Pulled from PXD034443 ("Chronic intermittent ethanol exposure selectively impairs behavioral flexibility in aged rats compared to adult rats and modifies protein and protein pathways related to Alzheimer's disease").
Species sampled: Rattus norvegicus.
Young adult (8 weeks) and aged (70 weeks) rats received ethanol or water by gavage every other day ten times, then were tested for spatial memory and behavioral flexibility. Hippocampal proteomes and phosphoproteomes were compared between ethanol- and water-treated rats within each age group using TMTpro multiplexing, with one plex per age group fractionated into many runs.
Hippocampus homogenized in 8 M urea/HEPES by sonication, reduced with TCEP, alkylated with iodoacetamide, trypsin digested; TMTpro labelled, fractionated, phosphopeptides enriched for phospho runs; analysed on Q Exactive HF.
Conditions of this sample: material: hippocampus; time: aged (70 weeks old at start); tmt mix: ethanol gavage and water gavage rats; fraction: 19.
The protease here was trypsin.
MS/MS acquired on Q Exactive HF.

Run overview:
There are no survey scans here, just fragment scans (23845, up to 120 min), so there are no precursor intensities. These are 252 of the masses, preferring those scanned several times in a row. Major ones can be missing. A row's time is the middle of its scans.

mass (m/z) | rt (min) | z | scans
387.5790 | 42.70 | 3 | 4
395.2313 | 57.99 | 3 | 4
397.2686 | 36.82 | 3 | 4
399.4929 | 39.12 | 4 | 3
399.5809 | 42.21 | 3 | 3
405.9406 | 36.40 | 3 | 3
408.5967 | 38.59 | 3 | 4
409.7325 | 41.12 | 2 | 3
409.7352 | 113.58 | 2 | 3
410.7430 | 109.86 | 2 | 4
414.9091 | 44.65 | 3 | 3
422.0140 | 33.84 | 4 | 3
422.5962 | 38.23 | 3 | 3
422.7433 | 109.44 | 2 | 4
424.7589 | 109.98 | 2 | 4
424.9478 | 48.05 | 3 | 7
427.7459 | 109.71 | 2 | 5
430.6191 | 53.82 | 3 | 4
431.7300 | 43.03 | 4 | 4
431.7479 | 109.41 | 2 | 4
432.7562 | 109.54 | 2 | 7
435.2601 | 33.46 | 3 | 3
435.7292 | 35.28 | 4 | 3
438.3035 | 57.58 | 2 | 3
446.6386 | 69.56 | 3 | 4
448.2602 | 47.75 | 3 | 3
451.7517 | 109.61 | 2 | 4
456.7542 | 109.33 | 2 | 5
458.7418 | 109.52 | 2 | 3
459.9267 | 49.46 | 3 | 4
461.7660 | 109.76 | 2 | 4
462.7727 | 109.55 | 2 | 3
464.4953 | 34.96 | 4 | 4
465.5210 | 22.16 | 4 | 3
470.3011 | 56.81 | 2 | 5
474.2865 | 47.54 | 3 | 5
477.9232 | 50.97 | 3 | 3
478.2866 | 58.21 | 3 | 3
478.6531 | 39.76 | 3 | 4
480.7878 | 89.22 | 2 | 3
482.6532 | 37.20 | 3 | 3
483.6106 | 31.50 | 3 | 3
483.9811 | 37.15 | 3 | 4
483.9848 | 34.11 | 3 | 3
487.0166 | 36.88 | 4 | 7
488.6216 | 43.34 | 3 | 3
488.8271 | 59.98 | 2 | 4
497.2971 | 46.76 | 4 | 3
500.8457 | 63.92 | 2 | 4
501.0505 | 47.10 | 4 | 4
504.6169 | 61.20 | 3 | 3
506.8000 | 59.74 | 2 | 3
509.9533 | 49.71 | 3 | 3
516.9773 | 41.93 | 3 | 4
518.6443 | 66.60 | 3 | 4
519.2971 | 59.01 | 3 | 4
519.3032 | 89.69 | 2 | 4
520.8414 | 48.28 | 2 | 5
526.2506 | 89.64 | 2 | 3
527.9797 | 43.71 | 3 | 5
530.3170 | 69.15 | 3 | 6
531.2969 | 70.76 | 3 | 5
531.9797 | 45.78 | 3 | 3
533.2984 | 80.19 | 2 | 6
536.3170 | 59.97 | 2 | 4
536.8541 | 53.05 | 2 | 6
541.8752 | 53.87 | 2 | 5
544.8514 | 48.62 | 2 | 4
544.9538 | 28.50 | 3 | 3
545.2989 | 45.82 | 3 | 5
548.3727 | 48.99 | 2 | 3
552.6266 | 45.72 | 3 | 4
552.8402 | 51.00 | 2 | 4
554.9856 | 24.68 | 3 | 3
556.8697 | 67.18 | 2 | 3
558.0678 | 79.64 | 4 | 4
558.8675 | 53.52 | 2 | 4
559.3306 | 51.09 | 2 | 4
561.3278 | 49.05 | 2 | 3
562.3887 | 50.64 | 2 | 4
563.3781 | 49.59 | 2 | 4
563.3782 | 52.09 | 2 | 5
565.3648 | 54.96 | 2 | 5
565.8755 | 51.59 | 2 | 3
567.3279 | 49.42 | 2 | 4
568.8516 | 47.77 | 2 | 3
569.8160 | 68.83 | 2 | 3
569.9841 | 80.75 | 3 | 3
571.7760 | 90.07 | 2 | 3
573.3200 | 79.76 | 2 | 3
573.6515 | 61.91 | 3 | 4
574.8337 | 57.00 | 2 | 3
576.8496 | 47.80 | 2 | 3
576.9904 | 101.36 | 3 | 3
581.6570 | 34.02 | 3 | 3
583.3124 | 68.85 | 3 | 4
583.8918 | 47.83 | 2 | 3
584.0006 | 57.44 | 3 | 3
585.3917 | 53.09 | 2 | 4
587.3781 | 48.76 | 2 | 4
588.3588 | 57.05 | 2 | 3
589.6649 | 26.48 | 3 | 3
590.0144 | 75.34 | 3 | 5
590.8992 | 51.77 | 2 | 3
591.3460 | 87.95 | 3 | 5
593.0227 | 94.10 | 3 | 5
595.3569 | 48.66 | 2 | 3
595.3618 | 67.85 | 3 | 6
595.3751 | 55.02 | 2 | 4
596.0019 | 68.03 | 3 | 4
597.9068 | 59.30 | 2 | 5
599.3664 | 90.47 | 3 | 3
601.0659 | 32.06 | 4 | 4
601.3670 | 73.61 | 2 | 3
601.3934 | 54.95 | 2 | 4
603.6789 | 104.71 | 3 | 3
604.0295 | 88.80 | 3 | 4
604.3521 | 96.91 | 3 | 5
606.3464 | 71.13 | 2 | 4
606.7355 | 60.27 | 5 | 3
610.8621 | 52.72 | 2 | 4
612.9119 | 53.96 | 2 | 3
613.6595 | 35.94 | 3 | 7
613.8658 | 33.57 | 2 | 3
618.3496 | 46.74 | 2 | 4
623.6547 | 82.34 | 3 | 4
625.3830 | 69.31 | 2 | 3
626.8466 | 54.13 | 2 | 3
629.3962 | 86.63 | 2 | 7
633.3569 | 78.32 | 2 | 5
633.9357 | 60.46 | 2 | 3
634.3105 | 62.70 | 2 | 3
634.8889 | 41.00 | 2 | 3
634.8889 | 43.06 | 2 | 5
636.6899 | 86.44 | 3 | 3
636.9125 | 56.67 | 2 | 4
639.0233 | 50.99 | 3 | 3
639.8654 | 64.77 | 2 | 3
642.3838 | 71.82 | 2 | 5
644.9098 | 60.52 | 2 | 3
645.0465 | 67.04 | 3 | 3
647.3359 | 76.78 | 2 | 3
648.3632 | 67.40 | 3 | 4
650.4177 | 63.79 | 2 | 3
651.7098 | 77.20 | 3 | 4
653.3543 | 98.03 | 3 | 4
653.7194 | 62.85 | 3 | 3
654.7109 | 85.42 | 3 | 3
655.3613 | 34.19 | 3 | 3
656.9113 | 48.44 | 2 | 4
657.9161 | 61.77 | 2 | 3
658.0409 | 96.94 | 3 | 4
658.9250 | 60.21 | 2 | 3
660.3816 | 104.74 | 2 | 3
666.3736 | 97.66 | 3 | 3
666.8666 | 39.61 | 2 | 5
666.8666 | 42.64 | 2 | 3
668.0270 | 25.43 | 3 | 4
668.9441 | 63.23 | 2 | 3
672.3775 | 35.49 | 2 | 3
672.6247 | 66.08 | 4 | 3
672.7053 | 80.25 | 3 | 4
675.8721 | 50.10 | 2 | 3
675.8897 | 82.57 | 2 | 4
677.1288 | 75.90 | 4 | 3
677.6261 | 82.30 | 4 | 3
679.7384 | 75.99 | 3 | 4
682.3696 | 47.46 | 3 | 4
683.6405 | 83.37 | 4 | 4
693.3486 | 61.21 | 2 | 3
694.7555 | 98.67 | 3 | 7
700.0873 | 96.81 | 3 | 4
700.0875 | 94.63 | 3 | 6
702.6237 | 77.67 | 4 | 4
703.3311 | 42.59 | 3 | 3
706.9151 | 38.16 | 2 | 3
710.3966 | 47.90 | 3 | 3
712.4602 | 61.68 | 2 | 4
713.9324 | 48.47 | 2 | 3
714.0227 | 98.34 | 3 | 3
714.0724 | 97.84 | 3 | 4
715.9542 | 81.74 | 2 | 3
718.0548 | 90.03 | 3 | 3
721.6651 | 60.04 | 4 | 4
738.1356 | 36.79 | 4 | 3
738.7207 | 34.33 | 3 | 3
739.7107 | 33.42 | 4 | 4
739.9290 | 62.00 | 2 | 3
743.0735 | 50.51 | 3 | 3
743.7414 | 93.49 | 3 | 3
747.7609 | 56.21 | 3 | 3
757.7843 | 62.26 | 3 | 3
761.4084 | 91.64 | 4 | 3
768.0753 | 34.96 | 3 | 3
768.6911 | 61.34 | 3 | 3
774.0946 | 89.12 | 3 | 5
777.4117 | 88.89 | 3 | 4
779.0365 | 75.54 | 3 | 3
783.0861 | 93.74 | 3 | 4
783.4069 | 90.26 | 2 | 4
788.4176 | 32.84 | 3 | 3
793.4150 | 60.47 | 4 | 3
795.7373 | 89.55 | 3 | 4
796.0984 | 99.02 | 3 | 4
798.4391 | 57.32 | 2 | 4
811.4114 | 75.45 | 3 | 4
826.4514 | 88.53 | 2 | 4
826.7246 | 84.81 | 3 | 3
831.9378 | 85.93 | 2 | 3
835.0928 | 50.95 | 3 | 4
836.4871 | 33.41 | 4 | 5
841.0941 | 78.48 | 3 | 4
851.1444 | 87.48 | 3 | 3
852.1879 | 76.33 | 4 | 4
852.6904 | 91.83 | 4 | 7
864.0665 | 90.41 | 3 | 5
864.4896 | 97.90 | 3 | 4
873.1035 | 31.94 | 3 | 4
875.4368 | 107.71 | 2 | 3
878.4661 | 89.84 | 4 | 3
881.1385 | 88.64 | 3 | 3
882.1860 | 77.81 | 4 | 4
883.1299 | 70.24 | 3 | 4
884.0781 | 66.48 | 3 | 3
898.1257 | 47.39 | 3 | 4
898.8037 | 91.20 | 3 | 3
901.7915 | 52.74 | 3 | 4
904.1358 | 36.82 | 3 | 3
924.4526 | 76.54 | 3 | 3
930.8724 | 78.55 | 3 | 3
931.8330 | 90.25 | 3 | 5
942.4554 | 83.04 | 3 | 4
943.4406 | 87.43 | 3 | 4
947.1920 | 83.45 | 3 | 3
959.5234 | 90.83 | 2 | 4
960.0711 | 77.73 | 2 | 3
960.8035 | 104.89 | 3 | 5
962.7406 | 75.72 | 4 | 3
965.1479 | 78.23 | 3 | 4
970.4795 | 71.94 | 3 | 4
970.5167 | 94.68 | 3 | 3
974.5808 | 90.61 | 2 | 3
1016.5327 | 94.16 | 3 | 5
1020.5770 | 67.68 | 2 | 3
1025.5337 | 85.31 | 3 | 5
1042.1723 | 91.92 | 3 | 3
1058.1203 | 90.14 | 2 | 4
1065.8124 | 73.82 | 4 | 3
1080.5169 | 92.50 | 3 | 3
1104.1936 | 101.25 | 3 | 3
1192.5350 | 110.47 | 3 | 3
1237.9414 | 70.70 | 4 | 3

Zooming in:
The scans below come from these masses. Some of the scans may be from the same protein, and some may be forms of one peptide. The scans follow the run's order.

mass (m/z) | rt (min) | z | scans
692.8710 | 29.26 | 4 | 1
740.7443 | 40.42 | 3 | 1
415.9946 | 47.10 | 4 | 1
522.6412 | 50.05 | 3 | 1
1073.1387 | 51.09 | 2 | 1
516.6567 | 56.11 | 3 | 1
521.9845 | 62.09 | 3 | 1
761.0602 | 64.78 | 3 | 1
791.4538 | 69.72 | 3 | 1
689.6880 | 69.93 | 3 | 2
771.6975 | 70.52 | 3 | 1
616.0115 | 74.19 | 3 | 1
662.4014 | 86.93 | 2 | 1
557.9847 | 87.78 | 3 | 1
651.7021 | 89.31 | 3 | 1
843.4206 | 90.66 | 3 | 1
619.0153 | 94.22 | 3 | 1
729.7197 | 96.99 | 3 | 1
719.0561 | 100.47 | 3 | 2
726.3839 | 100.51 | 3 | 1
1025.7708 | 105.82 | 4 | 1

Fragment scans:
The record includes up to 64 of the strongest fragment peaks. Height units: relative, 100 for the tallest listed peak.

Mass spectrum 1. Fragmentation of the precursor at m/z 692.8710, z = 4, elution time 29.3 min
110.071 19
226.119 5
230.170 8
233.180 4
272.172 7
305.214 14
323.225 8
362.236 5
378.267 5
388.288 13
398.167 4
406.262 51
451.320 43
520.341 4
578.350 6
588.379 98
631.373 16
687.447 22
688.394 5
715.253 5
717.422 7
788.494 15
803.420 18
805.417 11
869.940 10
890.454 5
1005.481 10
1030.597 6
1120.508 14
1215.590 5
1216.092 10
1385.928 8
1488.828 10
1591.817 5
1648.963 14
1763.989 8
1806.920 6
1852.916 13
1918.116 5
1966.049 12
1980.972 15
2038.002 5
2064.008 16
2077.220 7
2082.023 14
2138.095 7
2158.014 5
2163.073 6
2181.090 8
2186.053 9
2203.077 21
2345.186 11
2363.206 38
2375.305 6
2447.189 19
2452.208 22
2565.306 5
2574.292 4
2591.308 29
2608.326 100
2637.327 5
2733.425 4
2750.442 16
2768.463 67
Ion assignments: 451.320 [y1] | 588.379 [y2] | 687.447 [y3] | 788.494 [y4] | 1030.597 [y6] | 1648.963 [y9] | 1763.989 [y10] | 1966.049 [y12] | 2138.095 [y14] | 2363.206 [y16] | 406.262 [b1] | 631.373 [b3] | 688.394 [b4] | 803.420 [b5] | 890.454 [b6] | 1005.481 [b7] | 1120.508 [b8] | 805.417 [b10^2] | 869.940 [b11^2] | 1852.916 [b12] | 1980.972 [b13] | 2082.023 [b14] | 2181.090 [b15] | 2345.186 [y16-H2O] | 1591.817 [b10-H2O] | 2064.008 [b14-H2O] | 2163.073 [b15-H2O] | 378.267 [a1] | 2768.463 [precursor] | 226.119 [int PQ] | 398.167 [int PQGD] | 110.071 [immonium H] | 305.214 [intact tag]
Suggested sequence: (tmtpro)-TPQGDSDDGK(tmtpro)ENQTVHK(tmtpro), probability 99%
From: Glutaminase kidney isoform, mitochondrial (Gls, P13264)

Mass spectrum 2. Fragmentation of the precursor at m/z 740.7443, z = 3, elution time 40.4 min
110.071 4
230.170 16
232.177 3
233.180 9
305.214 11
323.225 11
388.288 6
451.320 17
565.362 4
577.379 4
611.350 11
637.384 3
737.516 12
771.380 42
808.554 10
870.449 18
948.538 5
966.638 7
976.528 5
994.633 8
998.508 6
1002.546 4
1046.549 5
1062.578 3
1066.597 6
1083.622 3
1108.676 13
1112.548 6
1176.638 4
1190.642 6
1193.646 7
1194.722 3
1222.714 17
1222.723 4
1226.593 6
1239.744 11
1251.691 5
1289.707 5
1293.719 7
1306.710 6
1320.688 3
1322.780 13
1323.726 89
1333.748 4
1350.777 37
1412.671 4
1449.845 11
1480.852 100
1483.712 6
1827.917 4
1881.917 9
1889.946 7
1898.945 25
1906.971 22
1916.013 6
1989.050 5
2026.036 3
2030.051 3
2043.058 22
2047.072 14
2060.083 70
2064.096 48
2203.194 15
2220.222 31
Ion assignments: 451.320 [y1] | 611.350 [y2] | 771.380 [y3] | 870.449 [y4] | 998.508 [y5] | 1112.548 [y6] | 1226.593 [y7] | 1412.671 [y8] | 1483.712 [y9] | 737.516 [b1] | 808.554 [b2] | 994.633 [b3] | 1108.676 [b4] | 1222.723 [b5] | 1350.777 [b6] | 1449.845 [b7] | 1333.748 [b6-NH3] | 966.638 [a3] | 1194.722 [a5] | 1322.780 [a6] | 2220.222 [precursor] | 305.214 [intact tag]
Suggested sequence: (tmtpro)-K(tmtpro)AWNNQVC(cam)C(cam)K(tmtpro), probability 99%
From: Host cell factor 1 (Hcfc1, D3ZN95)

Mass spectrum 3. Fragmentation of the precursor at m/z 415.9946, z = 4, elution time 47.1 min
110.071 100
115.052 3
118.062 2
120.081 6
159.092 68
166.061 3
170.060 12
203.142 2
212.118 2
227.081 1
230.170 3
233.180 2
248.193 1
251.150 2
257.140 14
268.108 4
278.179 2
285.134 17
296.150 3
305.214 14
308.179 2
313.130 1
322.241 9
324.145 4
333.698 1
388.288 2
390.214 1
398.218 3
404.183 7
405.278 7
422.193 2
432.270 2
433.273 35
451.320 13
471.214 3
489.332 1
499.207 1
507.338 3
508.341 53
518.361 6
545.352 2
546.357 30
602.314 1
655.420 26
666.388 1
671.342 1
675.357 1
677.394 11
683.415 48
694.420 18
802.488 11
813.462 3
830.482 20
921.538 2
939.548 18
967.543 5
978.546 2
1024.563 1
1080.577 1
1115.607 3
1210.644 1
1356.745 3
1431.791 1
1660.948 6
Ion assignments: 451.320 [y1] | 508.341 [y2] | 694.420 [y3] | 978.546 [y5] | 1115.607 [y6] | 433.273 [b1] | 546.357 [b2] | 683.415 [b3] | 830.482 [b4] | 967.543 [b5] | 1210.644 [b7] | 677.394 [y3-NH3] | 666.388 [b3-NH3] | 333.698 [b3-NH3^2] | 813.462 [b4-NH3] | 405.278 [a1] | 518.361 [a2] | 655.420 [a3] | 802.488 [a4] | 939.548 [a5] | 1660.948 [precursor] | 251.150 [int LH] | 257.140 [int HF-CO] | 285.134 [int HF] | 296.150 [int HW-CO] | 324.145 [int HW] | 398.218 [int LHF] | 422.193 [int HFH] | 471.214 [int FHW] | 110.071 [immonium H] | 120.081 [immonium F] | 159.092 [immonium W] | 305.214 [intact tag]
Suggested sequence: (tmtpro)-QLHFHWGK(tmtpro), probability 99%
From: Carbonic anhydrase (Car7, A0A8I6AD38)

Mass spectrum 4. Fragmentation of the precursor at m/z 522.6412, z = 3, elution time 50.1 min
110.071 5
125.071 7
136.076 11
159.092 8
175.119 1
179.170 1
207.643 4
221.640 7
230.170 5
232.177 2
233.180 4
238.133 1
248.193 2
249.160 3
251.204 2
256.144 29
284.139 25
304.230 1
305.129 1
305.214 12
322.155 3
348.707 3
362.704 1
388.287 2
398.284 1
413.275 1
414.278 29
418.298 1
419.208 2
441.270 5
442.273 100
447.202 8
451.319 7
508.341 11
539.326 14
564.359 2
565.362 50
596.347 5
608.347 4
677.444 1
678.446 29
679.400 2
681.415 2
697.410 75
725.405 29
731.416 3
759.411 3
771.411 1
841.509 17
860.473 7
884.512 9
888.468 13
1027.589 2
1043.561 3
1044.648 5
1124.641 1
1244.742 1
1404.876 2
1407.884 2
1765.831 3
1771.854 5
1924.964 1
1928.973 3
Ion assignments: 451.319 [y1] | 508.341 [y2] | 565.362 [y3] | 678.446 [y4] | 841.509 [y5] | 1027.589 [y6] | 1124.641 [y7] | 442.273 [b1] | 221.640 [b1^2] | 539.326 [b2] | 725.405 [b3] | 888.468 [b4] | 414.278 [a1] | 697.410 [a3] | 860.473 [a4] | 256.144 [int PW-CO] | 284.139 [int PW] | 447.202 [int PWY] | 110.071 [immonium H] | 136.076 [immonium Y] | 159.092 [immonium W] | 305.214 [intact tag]
Suggested sequence: (tmtpro)-HPWYLGGK(tmtpro), probability 99%
From: Serine/threonine-protein kinase BRSK1 (Brsk1, B2DD29)

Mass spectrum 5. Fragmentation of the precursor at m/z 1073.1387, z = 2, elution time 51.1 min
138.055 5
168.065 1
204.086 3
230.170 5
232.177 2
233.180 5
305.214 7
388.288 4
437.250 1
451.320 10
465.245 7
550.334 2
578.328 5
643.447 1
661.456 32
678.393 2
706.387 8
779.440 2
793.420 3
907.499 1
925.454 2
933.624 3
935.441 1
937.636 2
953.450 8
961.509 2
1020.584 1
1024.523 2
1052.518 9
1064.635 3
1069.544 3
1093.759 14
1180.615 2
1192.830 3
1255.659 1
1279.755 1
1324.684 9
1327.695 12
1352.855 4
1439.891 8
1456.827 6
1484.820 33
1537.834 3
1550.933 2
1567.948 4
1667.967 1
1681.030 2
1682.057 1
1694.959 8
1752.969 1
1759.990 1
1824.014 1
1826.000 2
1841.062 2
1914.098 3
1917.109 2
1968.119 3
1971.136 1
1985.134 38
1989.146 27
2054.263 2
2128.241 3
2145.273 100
Ion assignments: 451.320 [y1] | 661.456 [y3] | 1093.759 [y4] | 1192.830 [y5] | 1352.855 [y6] | 1439.891 [y7] | 1567.948 [y8] | 1681.030 [y9] | 465.245 [b1] | 578.328 [b2] | 706.387 [b3] | 793.420 [b4] | 953.450 [b5] | 1052.518 [b6] | 1484.820 [b7] | 1694.959 [b9] | 643.447 [y3-H2O] | 1550.933 [y8-NH3] | 935.441 [b5-H2O] | 437.250 [a1] | 550.334 [a2] | 678.393 [a3] | 925.454 [a5] | 1024.523 [a6] | 1456.827 [a7] | 2145.273 [precursor] | 779.440 [int SC(cam)VK(tmtpro)] | 305.214 [intact tag]
Suggested sequence: (tmtpro)-C(cam)LQSC(cam)VK(tmtpro)PLK(tmtpro), probability 99%
From: Glutaminase kidney isoform, mitochondrial (Gls, P13264)

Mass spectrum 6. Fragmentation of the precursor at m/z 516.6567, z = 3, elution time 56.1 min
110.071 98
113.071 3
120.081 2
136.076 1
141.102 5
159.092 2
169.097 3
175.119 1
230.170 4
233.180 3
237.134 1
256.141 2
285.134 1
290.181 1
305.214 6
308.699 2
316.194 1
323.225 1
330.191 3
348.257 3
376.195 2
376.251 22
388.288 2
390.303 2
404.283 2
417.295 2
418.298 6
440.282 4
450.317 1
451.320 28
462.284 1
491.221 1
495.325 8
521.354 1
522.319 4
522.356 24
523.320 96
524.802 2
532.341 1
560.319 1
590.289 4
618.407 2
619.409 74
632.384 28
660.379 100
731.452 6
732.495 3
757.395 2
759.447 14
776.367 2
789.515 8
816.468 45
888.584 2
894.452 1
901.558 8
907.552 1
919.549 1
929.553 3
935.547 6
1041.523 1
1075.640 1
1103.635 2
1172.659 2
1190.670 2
Ion assignments: 451.320 [y1] | 522.356 [y2] | 619.409 [y3] | 732.495 [y4] | 789.515 [y5] | 888.584 [y6] | 376.251 [b1] | 523.320 [b2] | 660.379 [b3] | 759.447 [b4] | 816.468 [b5] | 929.553 [b6] | 348.257 [a1] | 495.325 [a2] | 632.384 [a3] | 731.452 [a4] | 901.558 [a6] | 141.102 [int PA-CO] | 169.097 [int PA] | 237.134 [int HV] | 285.134 [int FH] | 110.071 [immonium H] | 120.081 [immonium F] | 305.214 [intact tag]
Suggested sequence: (tmtpro)-AFHVGLPAK(tmtpro), probability 99%
From: Glutaminase kidney isoform, mitochondrial (Gls, P13264) (or a close relative)

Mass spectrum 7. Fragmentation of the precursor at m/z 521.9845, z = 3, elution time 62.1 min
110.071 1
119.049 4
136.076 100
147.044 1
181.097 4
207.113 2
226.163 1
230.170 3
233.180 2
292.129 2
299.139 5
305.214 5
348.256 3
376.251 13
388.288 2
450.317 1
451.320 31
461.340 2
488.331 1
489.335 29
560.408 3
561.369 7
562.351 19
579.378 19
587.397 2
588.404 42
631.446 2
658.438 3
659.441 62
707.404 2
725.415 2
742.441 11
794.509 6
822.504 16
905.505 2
Ion assignments: 451.320 [y1] | 226.163 [y1^2] | 579.378 [y2] | 742.441 [y3] | 905.505 [y4] | 376.251 [b1] | 489.335 [b2] | 588.404 [b3] | 659.441 [b4] | 822.504 [b5] | 561.369 [y2-H2O] | 562.351 [y2-NH3] | 725.415 [y3-NH3] | 348.256 [a1] | 461.340 [a2] | 560.408 [a3] | 631.446 [a4] | 794.509 [a5] | 292.129 [int YQ] | 136.076 [immonium Y] | 305.214 [intact tag]
Suggested sequence: (tmtpro)-ALVAYYQK(tmtpro), probability 99%
From: Small ribosomal subunit protein uS9 (Rps16, P62250)

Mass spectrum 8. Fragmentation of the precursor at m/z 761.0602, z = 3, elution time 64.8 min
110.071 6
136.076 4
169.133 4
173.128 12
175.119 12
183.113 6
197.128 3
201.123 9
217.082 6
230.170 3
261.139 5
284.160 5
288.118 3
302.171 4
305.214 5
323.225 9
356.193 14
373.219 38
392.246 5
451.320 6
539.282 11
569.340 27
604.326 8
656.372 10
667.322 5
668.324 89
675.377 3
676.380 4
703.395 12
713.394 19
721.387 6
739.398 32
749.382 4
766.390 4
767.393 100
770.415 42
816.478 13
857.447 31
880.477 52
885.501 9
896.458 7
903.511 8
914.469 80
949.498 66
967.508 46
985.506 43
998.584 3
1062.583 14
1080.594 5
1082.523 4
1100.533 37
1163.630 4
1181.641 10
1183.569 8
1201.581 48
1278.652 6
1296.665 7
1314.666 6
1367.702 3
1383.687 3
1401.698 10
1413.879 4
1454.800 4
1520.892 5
Ion assignments: 175.119 [y1] | 373.219 [y3] | 569.340 [y5] | 656.372 [y6] | 713.394 [y7] | 770.415 [y8] | 857.447 [y9] | 914.469 [y10] | 985.506 [y11] | 1100.533 [y12] | 1201.581 [y13] | 1314.666 [y14] | 1401.698 [y15] | 392.246 [b1] | 539.282 [b2] | 668.324 [b3] | 767.393 [b4] | 880.477 [b5] | 967.508 [b6] | 1080.594 [b7] | 1181.641 [b8] | 1296.665 [b9] | 1367.702 [b10] | 356.193 [y3-NH3] | 896.458 [y10-H2O] | 1082.523 [y12-H2O] | 1183.569 [y13-H2O] | 1383.687 [y15-H2O] | 604.326 [b3-CH4SO] | 703.395 [b4-CH4SO] | 749.382 [b4-H2O] | 816.478 [b5-CH4SO] | 903.511 [b6-CH4SO] | 949.498 [b6-H2O] | 1062.583 [b7-H2O] | 1163.630 [b8-H2O] | 1278.652 [b9-H2O] | 739.398 [a4] | 169.133 [int PV-CO] | 173.128 [int LS-CO] | 183.113 [int LS-H2O] | 197.128 [int PV] | 201.123 [int LS] | 217.082 [int TD] | 284.160 [int SPV] | 288.118 [int TDA] | 302.171 [int SIT] | 305.214 [intact tag]
Suggested sequence: (tmtpro)-SM(ox)EVLSITDAGSGGSPVPTR, probability 99%
From: Serine/threonine-protein kinase BRSK1 (Brsk1, B2DD29)

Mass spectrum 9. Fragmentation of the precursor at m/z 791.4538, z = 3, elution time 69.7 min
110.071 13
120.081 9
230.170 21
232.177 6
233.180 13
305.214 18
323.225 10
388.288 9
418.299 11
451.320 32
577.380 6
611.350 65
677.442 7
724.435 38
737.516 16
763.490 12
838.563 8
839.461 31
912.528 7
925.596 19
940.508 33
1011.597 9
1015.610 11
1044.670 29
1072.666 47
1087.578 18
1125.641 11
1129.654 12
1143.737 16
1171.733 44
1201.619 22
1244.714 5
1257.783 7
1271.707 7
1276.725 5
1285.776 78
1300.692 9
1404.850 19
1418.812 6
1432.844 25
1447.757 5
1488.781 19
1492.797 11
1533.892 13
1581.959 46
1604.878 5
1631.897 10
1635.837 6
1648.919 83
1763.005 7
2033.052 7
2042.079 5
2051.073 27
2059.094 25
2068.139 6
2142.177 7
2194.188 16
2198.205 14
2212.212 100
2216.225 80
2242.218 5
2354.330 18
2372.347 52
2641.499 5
Ion assignments: 451.320 [y1] | 611.350 [y2] | 724.435 [y3] | 839.461 [y4] | 940.508 [y5] | 1087.578 [y6] | 1201.619 [y7] | 1300.692 [y8] | 1447.757 [y9] | 1635.837 [y11] | 737.516 [b1] | 838.563 [b2] | 925.596 [b3] | 1072.666 [b4] | 1171.733 [b5] | 1285.776 [b6] | 1432.844 [b7] | 1533.892 [b8] | 1648.919 [b9] | 1631.897 [b9-NH3] | 1044.670 [a4] | 1143.737 [a5] | 1257.783 [a6] | 1404.850 [a7] | 2372.347 [precursor] | 120.081 [immonium F] | 305.214 [intact tag]
Suggested sequence: (tmtpro)-K(tmtpro)TSFVNFTDIC(cam)K(tmtpro), probability 99%
From: Eukaryotic translation initiation factor 2 subunit 2 (Eif2s2, A6KI11)

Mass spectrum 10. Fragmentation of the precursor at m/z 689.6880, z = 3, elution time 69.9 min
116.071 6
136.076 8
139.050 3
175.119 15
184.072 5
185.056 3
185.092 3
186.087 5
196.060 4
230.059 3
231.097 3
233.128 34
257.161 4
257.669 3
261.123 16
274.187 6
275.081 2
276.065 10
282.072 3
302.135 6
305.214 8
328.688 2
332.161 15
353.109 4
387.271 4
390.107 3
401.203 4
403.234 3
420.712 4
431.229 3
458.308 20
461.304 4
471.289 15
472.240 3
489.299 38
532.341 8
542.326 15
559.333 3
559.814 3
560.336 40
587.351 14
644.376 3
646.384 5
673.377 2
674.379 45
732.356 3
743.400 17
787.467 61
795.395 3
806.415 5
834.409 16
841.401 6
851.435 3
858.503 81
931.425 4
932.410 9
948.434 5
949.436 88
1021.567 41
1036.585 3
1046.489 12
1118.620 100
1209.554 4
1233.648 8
Ion assignments: 175.119 [y1] | 274.187 [y2] | 387.271 [y3] | 458.308 [y4] | 587.351 [y5] | 787.467 [y7] | 858.503 [y8] | 1021.567 [y9] | 1118.620 [y10] | 559.814 [y10^2] | 1233.648 [y11] | 489.299 [b2] | 560.336 [b3] | 674.379 [b4] | 834.409 [b5] | 949.436 [b6] | 1046.489 [b7] | 1209.554 [b8] | 257.161 [y2-NH3] | 471.289 [b2-H2O] | 542.326 [b3-H2O] | 931.425 [b6-H2O] | 932.410 [b6-NH3] | 461.304 [a2] | 532.341 [a3] | 646.384 [a4] | 806.415 [a5] | 186.087 [int AN] | 231.097 [int TE] | 233.128 [int PY-CO] | 261.123 [int PY] | 275.081 [int NC(cam)] | 276.065 [int C(cam)D] | 302.135 [int TEA] | 332.161 [int PYA] | 390.107 [int NC(cam)D] | 401.203 [int AVTE] | 431.229 [int PYAV] | 136.076 [immonium Y] | 305.214 [intact tag]
Suggested sequence: (tmtpro)-PSANC(cam)DPYAVTEAIVR, probability 99%
From: Glutamine synthetase (Glul, P09606)

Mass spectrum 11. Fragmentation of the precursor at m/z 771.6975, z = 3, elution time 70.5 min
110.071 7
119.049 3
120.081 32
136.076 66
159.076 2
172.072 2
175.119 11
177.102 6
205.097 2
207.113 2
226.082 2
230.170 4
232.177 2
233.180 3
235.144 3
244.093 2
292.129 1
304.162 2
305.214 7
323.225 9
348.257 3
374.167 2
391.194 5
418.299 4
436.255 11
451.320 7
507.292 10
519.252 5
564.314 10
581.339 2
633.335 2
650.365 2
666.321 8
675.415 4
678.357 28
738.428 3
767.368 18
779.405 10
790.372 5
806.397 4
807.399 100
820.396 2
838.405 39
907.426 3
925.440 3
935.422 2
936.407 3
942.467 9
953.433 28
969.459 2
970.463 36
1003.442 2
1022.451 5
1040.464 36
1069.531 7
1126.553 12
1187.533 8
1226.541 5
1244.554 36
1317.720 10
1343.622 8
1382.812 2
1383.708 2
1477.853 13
Ion assignments: 175.119 [y1] | 304.162 [y2] | 391.194 [y3] | 519.252 [y4] | 666.321 [y5] | 767.368 [y6] | 838.405 [y7] | 953.433 [y8] | 1040.464 [y9] | 1187.533 [y10] | 1244.554 [y11] | 1343.622 [y12] | 436.255 [b1] | 507.292 [b2] | 564.314 [b3] | 678.357 [b4] | 807.399 [b5] | 970.463 [b6] | 1069.531 [b7] | 1126.553 [b8] | 374.167 [y3-NH3] | 820.396 [y7-H2O] | 935.422 [y8-H2O] | 936.407 [y8-NH3] | 1022.451 [y9-H2O] | 1226.541 [y11-H2O] | 790.372 [b5-NH3] | 650.365 [a4] | 779.405 [a5] | 942.467 [a6] | 172.072 [int GN] | 177.102 [int GF-CO] | 205.097 [int GF] | 226.082 [int NE-H2O] | 244.093 [int NE] | 292.129 [int GFS] | 120.081 [immonium F] | 136.076 [immonium Y] | 305.214 [intact tag]
Suggested sequence: (tmtpro)-MAGNEYVGFSN(deam)ATFQSER, probability 99%
From: Glutaminase kidney isoform, mitochondrial (Gls, P13264)

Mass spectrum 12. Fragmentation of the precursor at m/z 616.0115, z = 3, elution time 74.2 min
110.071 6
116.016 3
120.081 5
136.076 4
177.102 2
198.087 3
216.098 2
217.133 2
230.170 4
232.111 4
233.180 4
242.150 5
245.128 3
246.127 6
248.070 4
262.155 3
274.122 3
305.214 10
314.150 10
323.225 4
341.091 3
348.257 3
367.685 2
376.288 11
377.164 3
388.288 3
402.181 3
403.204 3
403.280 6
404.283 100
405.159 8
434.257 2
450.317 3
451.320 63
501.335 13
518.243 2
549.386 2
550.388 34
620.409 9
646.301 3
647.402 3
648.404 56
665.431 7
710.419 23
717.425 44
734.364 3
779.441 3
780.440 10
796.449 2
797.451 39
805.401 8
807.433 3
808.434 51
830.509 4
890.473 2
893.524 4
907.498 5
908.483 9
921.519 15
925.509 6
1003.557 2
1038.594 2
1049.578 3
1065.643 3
Ion assignments: 451.320 [y1] | 550.388 [y2] | 710.419 [y3] | 797.451 [y4] | 925.509 [y5] | 1038.594 [y6] | 404.283 [b1] | 501.335 [b2] | 648.404 [b3] | 808.434 [b4] | 921.519 [b5] | 1049.578 [b6] | 779.441 [y4-H2O] | 907.498 [y5-H2O] | 908.483 [y5-NH3] | 376.288 [a1] | 620.409 [a3] | 780.440 [a4] | 893.524 [a5] | 198.087 [int QS-H2O] | 216.098 [int QS] | 217.133 [int PF-CO] | 242.150 [int LQ] | 245.128 [int PF] | 246.127 [int C(cam)L-CO] | 248.070 [int SC(cam)] | 274.122 [int C(cam)L] | 402.181 [int C(cam)LQ] | 405.159 [int PFC(cam)] | 518.243 [int PFC(cam)L] | 646.301 [int PFC(cam)LQ] | 120.081 [immonium F] | 305.214 [intact tag]
Suggested sequence: (tmtpro)-VPFC(cam)LQSC(cam)VK(tmtpro), probability 99%
From: Glutaminase kidney isoform, mitochondrial (Gls, P13264)

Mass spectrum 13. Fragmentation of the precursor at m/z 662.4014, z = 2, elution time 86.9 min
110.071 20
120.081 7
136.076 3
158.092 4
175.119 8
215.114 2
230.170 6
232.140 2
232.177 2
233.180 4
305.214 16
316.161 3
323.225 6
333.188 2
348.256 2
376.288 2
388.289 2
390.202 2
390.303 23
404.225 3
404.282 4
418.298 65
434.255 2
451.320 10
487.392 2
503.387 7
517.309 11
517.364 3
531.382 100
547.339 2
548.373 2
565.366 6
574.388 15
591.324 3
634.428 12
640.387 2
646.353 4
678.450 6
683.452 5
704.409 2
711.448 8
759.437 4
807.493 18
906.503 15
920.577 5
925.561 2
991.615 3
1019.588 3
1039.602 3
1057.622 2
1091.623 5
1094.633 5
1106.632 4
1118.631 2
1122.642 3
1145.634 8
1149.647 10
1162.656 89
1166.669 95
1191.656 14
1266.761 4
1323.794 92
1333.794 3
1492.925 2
Ion assignments: 175.119 [y1] | 333.188 [y3] | 404.225 [y4] | 517.309 [y5] | 646.353 [y6] | 906.503 [y8] | 418.298 [b1] | 531.382 [b2] | 678.450 [b3] | 807.493 [b4] | 920.577 [b5] | 991.615 [b6] | 158.092 [y1-NH3] | 316.161 [y3-NH3] | 390.303 [a1] | 503.387 [a2] | 1323.794 [precursor] | 390.202 [int LFE] | 120.081 [immonium F] | 305.214 [intact tag]
Suggested sequence: (tmtpro)-LLFEIASAR, probability 99%
From: Sorting nexin-20 (Snx20, Q5BK61)

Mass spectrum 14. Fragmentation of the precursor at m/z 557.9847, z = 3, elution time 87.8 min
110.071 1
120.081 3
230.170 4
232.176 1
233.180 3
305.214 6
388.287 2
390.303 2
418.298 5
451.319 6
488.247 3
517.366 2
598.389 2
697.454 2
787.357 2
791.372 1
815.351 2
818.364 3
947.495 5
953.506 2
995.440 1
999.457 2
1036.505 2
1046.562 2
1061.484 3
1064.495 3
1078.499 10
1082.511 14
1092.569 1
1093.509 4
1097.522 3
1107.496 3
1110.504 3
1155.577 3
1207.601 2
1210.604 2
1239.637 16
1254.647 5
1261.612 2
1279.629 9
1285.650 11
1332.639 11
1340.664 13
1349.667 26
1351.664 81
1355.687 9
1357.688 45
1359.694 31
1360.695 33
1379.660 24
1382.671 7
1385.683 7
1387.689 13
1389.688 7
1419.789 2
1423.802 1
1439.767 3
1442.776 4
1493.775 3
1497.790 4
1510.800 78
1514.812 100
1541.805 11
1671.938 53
Ion assignments: 451.319 [y1] | 598.389 [y2] | 697.454 [y3] | 1155.577 [y6] | 1254.647 [y7] | 418.298 [b1] | 517.366 [b2] | 390.303 [a1] | 1671.938 [precursor] | 120.081 [immonium F] | 305.214 [intact tag]
Suggested sequence: (tmtpro)-LVFC(cam)EVFK(tmtpro) with a sodium ion in place of a proton (+21.982 Da) (unlocalised), probability 40%
From: Glutamine synthetase (Glul, P09606), if the peptide is right

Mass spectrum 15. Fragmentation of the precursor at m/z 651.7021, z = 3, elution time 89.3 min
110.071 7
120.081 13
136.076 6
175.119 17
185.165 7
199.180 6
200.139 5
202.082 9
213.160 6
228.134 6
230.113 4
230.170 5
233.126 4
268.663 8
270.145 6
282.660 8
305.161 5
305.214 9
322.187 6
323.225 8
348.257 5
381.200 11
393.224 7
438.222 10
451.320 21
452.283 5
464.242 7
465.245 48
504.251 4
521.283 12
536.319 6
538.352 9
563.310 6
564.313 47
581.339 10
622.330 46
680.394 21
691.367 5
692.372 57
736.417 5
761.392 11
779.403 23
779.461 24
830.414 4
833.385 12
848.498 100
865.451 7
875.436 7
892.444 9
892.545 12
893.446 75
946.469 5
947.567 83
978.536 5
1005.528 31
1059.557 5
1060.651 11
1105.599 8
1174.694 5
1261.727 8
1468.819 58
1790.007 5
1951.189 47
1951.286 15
Ion assignments: 175.119 [y1] | 322.187 [y2] | 393.224 [y3] | 521.283 [y4] | 622.330 [y5] | 848.498 [y7] | 947.567 [y8] | 1060.651 [y9] | 1174.694 [y10] | 1261.727 [y11] | 465.245 [b1] | 564.313 [b2] | 692.372 [b3] | 779.403 [b4] | 893.446 [b5] | 1105.599 [b7] | 305.161 [y2-NH3] | 504.251 [y4-NH3] | 736.417 [y13-NH3^2] | 761.392 [b4-H2O] | 875.436 [b5-H2O] | 536.319 [a2] | 865.451 [a5] | 185.165 [int IV-CO] | 200.139 [int VQ-CO] | 202.082 [int SN] | 213.160 [int IV] | 228.134 [int VQ] | 230.113 [int TQ] | 120.081 [immonium F] | 305.214 [intact tag]
Suggested sequence: (tmtpro)-C(cam)VQSNIVLLTQAFR, probability 99%
From: Glutaminase kidney isoform, mitochondrial (Gls, P13264)

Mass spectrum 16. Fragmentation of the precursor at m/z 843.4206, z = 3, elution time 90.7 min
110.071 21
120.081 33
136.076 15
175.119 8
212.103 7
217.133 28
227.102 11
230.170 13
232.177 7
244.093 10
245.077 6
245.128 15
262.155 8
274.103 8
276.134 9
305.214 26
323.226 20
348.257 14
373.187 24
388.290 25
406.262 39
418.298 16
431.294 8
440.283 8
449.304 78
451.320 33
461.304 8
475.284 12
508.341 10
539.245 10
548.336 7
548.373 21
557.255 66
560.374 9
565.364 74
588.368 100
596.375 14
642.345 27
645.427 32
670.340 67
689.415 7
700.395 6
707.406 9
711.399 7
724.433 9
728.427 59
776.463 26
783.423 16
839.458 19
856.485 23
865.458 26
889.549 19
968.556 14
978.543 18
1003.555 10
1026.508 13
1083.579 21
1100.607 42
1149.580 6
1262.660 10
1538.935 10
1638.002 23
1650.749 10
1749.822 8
Ion assignments: 565.364 [y2] | 728.427 [y3] | 856.485 [y4] | 1003.555 [y5] | 1100.607 [y6] | 406.262 [b1] | 557.255 [b2] | 670.340 [b3] | 783.423 [b4] | 1026.508 [b6] | 548.336 [y2-NH3] | 711.399 [y3-NH3] | 839.458 [y4-NH3] | 1083.579 [y6-NH3] | 539.245 [b2-H2O] | 642.345 [a3] | 217.133 [int PF-CO] | 227.102 [int EP] | 244.093 [int NE] | 245.077 [int DE] | 245.128 [int PF] | 274.103 [int TGD] | 276.134 [int FQ] | 373.187 [int PFQ] | 596.375 [int YK(tmtpro)] | 724.433 [int QYK(tmtpro)] | 968.556 [int PFQYK(tmtpro)] | 120.081 [immonium F] | 136.076 [immonium Y] | 305.214 [intact tag]
Suggested sequence: (tmtpro)-TC(triox)LLNETGDEPFQYK(tmtpro)N, probability 90%
From: Glutamine synthetase (Glul, P09606)

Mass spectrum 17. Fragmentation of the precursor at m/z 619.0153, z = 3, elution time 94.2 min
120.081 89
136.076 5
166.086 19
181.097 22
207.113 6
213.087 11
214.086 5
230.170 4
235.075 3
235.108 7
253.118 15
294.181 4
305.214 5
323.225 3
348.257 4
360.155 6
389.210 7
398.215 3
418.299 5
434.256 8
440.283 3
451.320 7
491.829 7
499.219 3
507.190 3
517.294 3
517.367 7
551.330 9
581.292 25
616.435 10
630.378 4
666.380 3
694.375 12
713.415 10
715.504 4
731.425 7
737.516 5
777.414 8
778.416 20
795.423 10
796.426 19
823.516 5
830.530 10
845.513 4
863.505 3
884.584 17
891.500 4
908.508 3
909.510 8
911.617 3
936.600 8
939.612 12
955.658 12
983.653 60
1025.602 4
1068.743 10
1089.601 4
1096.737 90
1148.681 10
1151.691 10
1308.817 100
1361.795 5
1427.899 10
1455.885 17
Ion assignments: 166.086 [y1] | 253.118 [y2] | 737.516 [b1] | 884.584 [b2] | 983.653 [b3] | 1096.737 [b4] | 1308.817 [b6] | 1455.885 [b7] | 235.108 [y2-H2O] | 955.658 [a3] | 1068.743 [a4] | 1427.899 [a7] | 213.087 [int PD] | 235.075 [int M(ox)S] | 360.155 [int PDF] | 507.190 [int PDFM(ox)] | 120.081 [immonium F] | 305.214 [intact tag]
Suggested sequence: (tmtpro)-K(tmtpro)FVIPDFM(ox)SF, probability 99%
From: Glutaminase kidney isoform, mitochondrial (Gls, P13264)

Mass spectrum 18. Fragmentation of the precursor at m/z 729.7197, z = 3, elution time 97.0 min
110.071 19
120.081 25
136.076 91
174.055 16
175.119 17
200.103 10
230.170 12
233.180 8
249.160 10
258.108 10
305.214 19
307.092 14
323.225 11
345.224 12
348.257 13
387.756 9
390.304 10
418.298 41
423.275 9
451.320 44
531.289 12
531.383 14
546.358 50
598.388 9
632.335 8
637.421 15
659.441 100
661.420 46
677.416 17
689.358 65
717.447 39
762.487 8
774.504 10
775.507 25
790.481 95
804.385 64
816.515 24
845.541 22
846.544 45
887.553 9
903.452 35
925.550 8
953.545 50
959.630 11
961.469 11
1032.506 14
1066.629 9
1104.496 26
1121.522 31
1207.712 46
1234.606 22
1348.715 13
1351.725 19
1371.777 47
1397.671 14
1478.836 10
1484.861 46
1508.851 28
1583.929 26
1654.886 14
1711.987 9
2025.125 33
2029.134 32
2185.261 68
Ion assignments: 175.119 [y1] | 345.224 [y3] | 531.289 [y5] | 632.335 [y6] | 689.358 [y7] | 804.385 [y8] | 903.452 [y9] | 1121.522 [y10] | 1234.606 [y11] | 1397.671 [y12] | 418.298 [b1] | 546.358 [b2] | 659.441 [b3] | 790.481 [b4] | 953.545 [b5] | 1066.629 [b6] | 1104.496 [y10-NH3] | 390.304 [a1] | 762.487 [a4] | 925.550 [a5] | 136.076 [immonium Y] | 305.214 [intact tag]
Suggested sequence: (tmtpro)-IQLMYIW(diox)VDGTGEGLR, probability 90%
From: Glutamine synthetase (Glul, P09606)

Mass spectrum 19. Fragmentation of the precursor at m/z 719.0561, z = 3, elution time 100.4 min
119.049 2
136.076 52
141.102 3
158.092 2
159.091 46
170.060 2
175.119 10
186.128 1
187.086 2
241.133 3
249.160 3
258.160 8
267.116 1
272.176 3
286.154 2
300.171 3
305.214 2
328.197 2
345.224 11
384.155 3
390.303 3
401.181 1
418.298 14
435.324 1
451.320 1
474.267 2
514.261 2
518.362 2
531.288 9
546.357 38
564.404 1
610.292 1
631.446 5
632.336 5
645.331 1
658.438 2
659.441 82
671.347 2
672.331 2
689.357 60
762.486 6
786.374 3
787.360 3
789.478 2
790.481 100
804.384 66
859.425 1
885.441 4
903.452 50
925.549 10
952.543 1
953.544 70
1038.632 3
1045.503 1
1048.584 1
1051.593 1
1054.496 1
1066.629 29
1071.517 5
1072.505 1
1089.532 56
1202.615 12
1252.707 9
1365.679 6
Compared with scan 18, this peptide measures about 31.99 Da lighter. Shared peaks include that scan's b6, y1, y3, y5, y6, y7, y8 and y9. Shifted by that mass: that scan's y10 to 1089.532, y11 to 1202.615, y12 to 1365.679.
Ion assignments: 175.119 [y1] | 345.224 [y3] | 474.267 [y4] | 531.288 [y5] | 632.336 [y6] | 689.357 [y7] | 804.384 [y8] | 903.452 [y9] | 1089.532 [y10] | 1202.615 [y11] | 1365.679 [y12] | 418.298 [b1] | 546.357 [b2] | 659.441 [b3] | 790.481 [b4] | 953.544 [b5] | 1066.629 [b6] | 1252.707 [b7] | 158.092 [y1-NH3] | 328.197 [y3-NH3] | 514.261 [y5-NH3] | 671.347 [y7-H2O] | 672.331 [y7-NH3] | 786.374 [y8-H2O] | 787.360 [y8-NH3] | 885.441 [y9-H2O] | 1071.517 [y10-H2O] | 1072.505 [y10-NH3] | 390.303 [a1] | 518.362 [a2] | 631.446 [a3] | 762.486 [a4] | 925.549 [a5] | 1038.632 [a6] | 258.160 [int WV-CO] | 272.176 [int IW-CO] | 286.154 [int WV] | 300.171 [int IW] | 401.181 [int WVD] | 136.076 [immonium Y] | 159.091 [immonium W] | 305.214 [intact tag]
Suggested sequence: (tmtpro)-IQLMYIWVDGTGEGLR, probability 99%
From: Glutamine synthetase (Glul, P09606)

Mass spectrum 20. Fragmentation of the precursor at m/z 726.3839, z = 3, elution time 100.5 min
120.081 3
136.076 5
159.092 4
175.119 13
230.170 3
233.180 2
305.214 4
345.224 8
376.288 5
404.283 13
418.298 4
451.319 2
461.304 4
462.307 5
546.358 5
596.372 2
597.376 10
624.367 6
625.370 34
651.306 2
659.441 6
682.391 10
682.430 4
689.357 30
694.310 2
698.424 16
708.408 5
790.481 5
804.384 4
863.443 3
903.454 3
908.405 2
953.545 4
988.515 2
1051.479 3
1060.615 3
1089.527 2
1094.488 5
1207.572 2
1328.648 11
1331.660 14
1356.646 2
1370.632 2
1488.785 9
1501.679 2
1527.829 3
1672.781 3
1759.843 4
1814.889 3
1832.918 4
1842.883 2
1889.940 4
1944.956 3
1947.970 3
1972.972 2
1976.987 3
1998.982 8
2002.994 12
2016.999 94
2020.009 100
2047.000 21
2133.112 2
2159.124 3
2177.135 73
Ion assignments: none made
Suggested sequence: unidentified

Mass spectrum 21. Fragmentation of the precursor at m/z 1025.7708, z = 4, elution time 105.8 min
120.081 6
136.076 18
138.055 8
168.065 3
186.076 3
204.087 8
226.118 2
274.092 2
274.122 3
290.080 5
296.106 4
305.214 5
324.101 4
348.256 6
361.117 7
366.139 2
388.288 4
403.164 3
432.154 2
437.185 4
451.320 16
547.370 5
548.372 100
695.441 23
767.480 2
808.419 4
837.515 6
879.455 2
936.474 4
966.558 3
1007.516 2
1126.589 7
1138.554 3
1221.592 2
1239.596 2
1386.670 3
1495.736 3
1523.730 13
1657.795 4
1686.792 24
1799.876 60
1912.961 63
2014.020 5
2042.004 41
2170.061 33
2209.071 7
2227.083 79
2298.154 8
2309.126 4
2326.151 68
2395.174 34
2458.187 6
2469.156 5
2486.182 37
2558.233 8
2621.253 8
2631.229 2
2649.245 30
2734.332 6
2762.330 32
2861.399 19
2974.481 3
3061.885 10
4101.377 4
Ion assignments: 451.320 [y1] | 548.372 [y2] | 695.441 [y3] | 837.515 [y5] | 966.558 [y6] | 1126.589 [y7] | 808.419 [b4] | 879.455 [b5] | 936.474 [b6] | 1007.516 [b7] | 1138.554 [b8] | 1239.596 [b9] | 1386.670 [b10] | 1523.730 [b11] | 1686.792 [b12] | 1799.876 [b13] | 1912.961 [b14] | 2042.004 [b15] | 2170.061 [b16] | 2227.083 [b17] | 2326.151 [b18] | 2486.182 [b19] | 2649.245 [b20] | 2762.330 [b21] | 2861.399 [b22] | 2974.481 [b23] | 1221.592 [b9-H2O] | 2209.071 [b17-H2O] | 2309.126 [b18-NH3] | 2469.156 [b19-NH3] | 2631.229 [b20-H2O] | 1495.736 [a11] | 2014.020 [a15] | 2298.154 [a18] | 2458.187 [a19] | 2621.253 [a20] | 2734.332 [a21] | 274.122 [int LC(cam)] | 290.080 [int C(cam)E] | 296.106 [int C(cam)Y-CO] | 324.101 [int C(cam)Y] | 361.117 [int C(cam)EA] | 403.164 [int LC(cam)E] | 432.154 [int C(cam)EAA] | 437.185 [int C(cam)YL] | 120.081 [immonium F] | 136.076 [immonium Y] | 305.214 [intact tag]
Suggested sequence: (tmtpro)-C(cam)TLEAGAMTFHYIIEQGVC(cam)YLVLC(cam)EAAFPK(tmtpro), probability 99%
From: Vesicle-trafficking protein SEC22b (Sec22b, Q4KM74)

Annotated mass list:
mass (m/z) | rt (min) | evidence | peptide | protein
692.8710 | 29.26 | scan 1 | (tmtpro)-TPQGDSDDGK(tmtpro)ENQTVHK(tmtpro) | Gls
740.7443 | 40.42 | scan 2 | (tmtpro)-K(tmtpro)AWNNQVC(cam)C(cam)K(tmtpro) | Hcfc1
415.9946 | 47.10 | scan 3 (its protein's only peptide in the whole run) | (tmtpro)-QLHFHWGK(tmtpro) | Car7 (rests on one peptide)
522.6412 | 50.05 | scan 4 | (tmtpro)-HPWYLGGK(tmtpro) | Brsk1
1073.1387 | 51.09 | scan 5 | (tmtpro)-C(cam)LQSC(cam)VK(tmtpro)PLK(tmtpro) | Gls
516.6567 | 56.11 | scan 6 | (tmtpro)-AFHVGLPAK(tmtpro) | Gls (or a close relative)
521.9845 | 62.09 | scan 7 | (tmtpro)-ALVAYYQK(tmtpro) | Rps16
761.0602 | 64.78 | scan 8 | (tmtpro)-SM(ox)EVLSITDAGSGGSPVPTR | Brsk1
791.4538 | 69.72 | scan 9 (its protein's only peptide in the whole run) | (tmtpro)-K(tmtpro)TSFVNFTDIC(cam)K(tmtpro) | Eif2s2 (rests on one peptide)
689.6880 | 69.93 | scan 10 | (tmtpro)-PSANC(cam)DPYAVTEAIVR | Glul
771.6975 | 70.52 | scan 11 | (tmtpro)-MAGNEYVGFSN(deam)ATFQSER | Gls
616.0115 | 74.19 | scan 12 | (tmtpro)-VPFC(cam)LQSC(cam)VK(tmtpro) | Gls
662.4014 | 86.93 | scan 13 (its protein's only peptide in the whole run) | (tmtpro)-LLFEIASAR | Snx20 (rests on one peptide)
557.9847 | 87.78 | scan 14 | (tmtpro)-LVFC(cam)EVFK(tmtpro) + a sodium ion in place of a proton (+21.982 Da) (site open) (only a guess) | Glul, if the peptide is right
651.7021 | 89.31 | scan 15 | (tmtpro)-C(cam)VQSNIVLLTQAFR | Gls
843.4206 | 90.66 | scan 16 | (tmtpro)-TC(triox)LLNETGDEPFQYK(tmtpro)N | Glul
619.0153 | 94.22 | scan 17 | (tmtpro)-K(tmtpro)FVIPDFM(ox)SF | Gls
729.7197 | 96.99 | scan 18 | (tmtpro)-IQLMYIW(diox)VDGTGEGLR | Glul
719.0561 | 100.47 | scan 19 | (tmtpro)-IQLMYIWVDGTGEGLR | Glul
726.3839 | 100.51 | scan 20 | no label | -
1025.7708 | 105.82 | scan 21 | (tmtpro)-C(cam)TLEAGAMTFHYIIEQGVC(cam)YLVLC(cam)EAAFPK(tmtpro) | Sec22b

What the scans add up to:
- Scans 1, 5, 6, 11, 12, 15 and 17: 7 peptides of Glutaminase kidney isoform, mitochondrial (Gls, P13264). These scans cover residues 208-221, 223-232, 285-297, 370-387, 478-486 and 652-668 of its 674 residues. 1 of the peptides could also come from a close relative.
- Scans 4 and 8: 2 peptides of Serine/threonine-protein kinase BRSK1 (Brsk1, B2DD29). These scans cover residues 282-289 and 399-418 of its 778 residues.
- Scans 10, 16, 18 and 19: 3 peptides of Glutamine synthetase (Glul, P09606). These scans cover residues 26-41 and 342-373 of its 373 residues. Scan 14 may belong here too.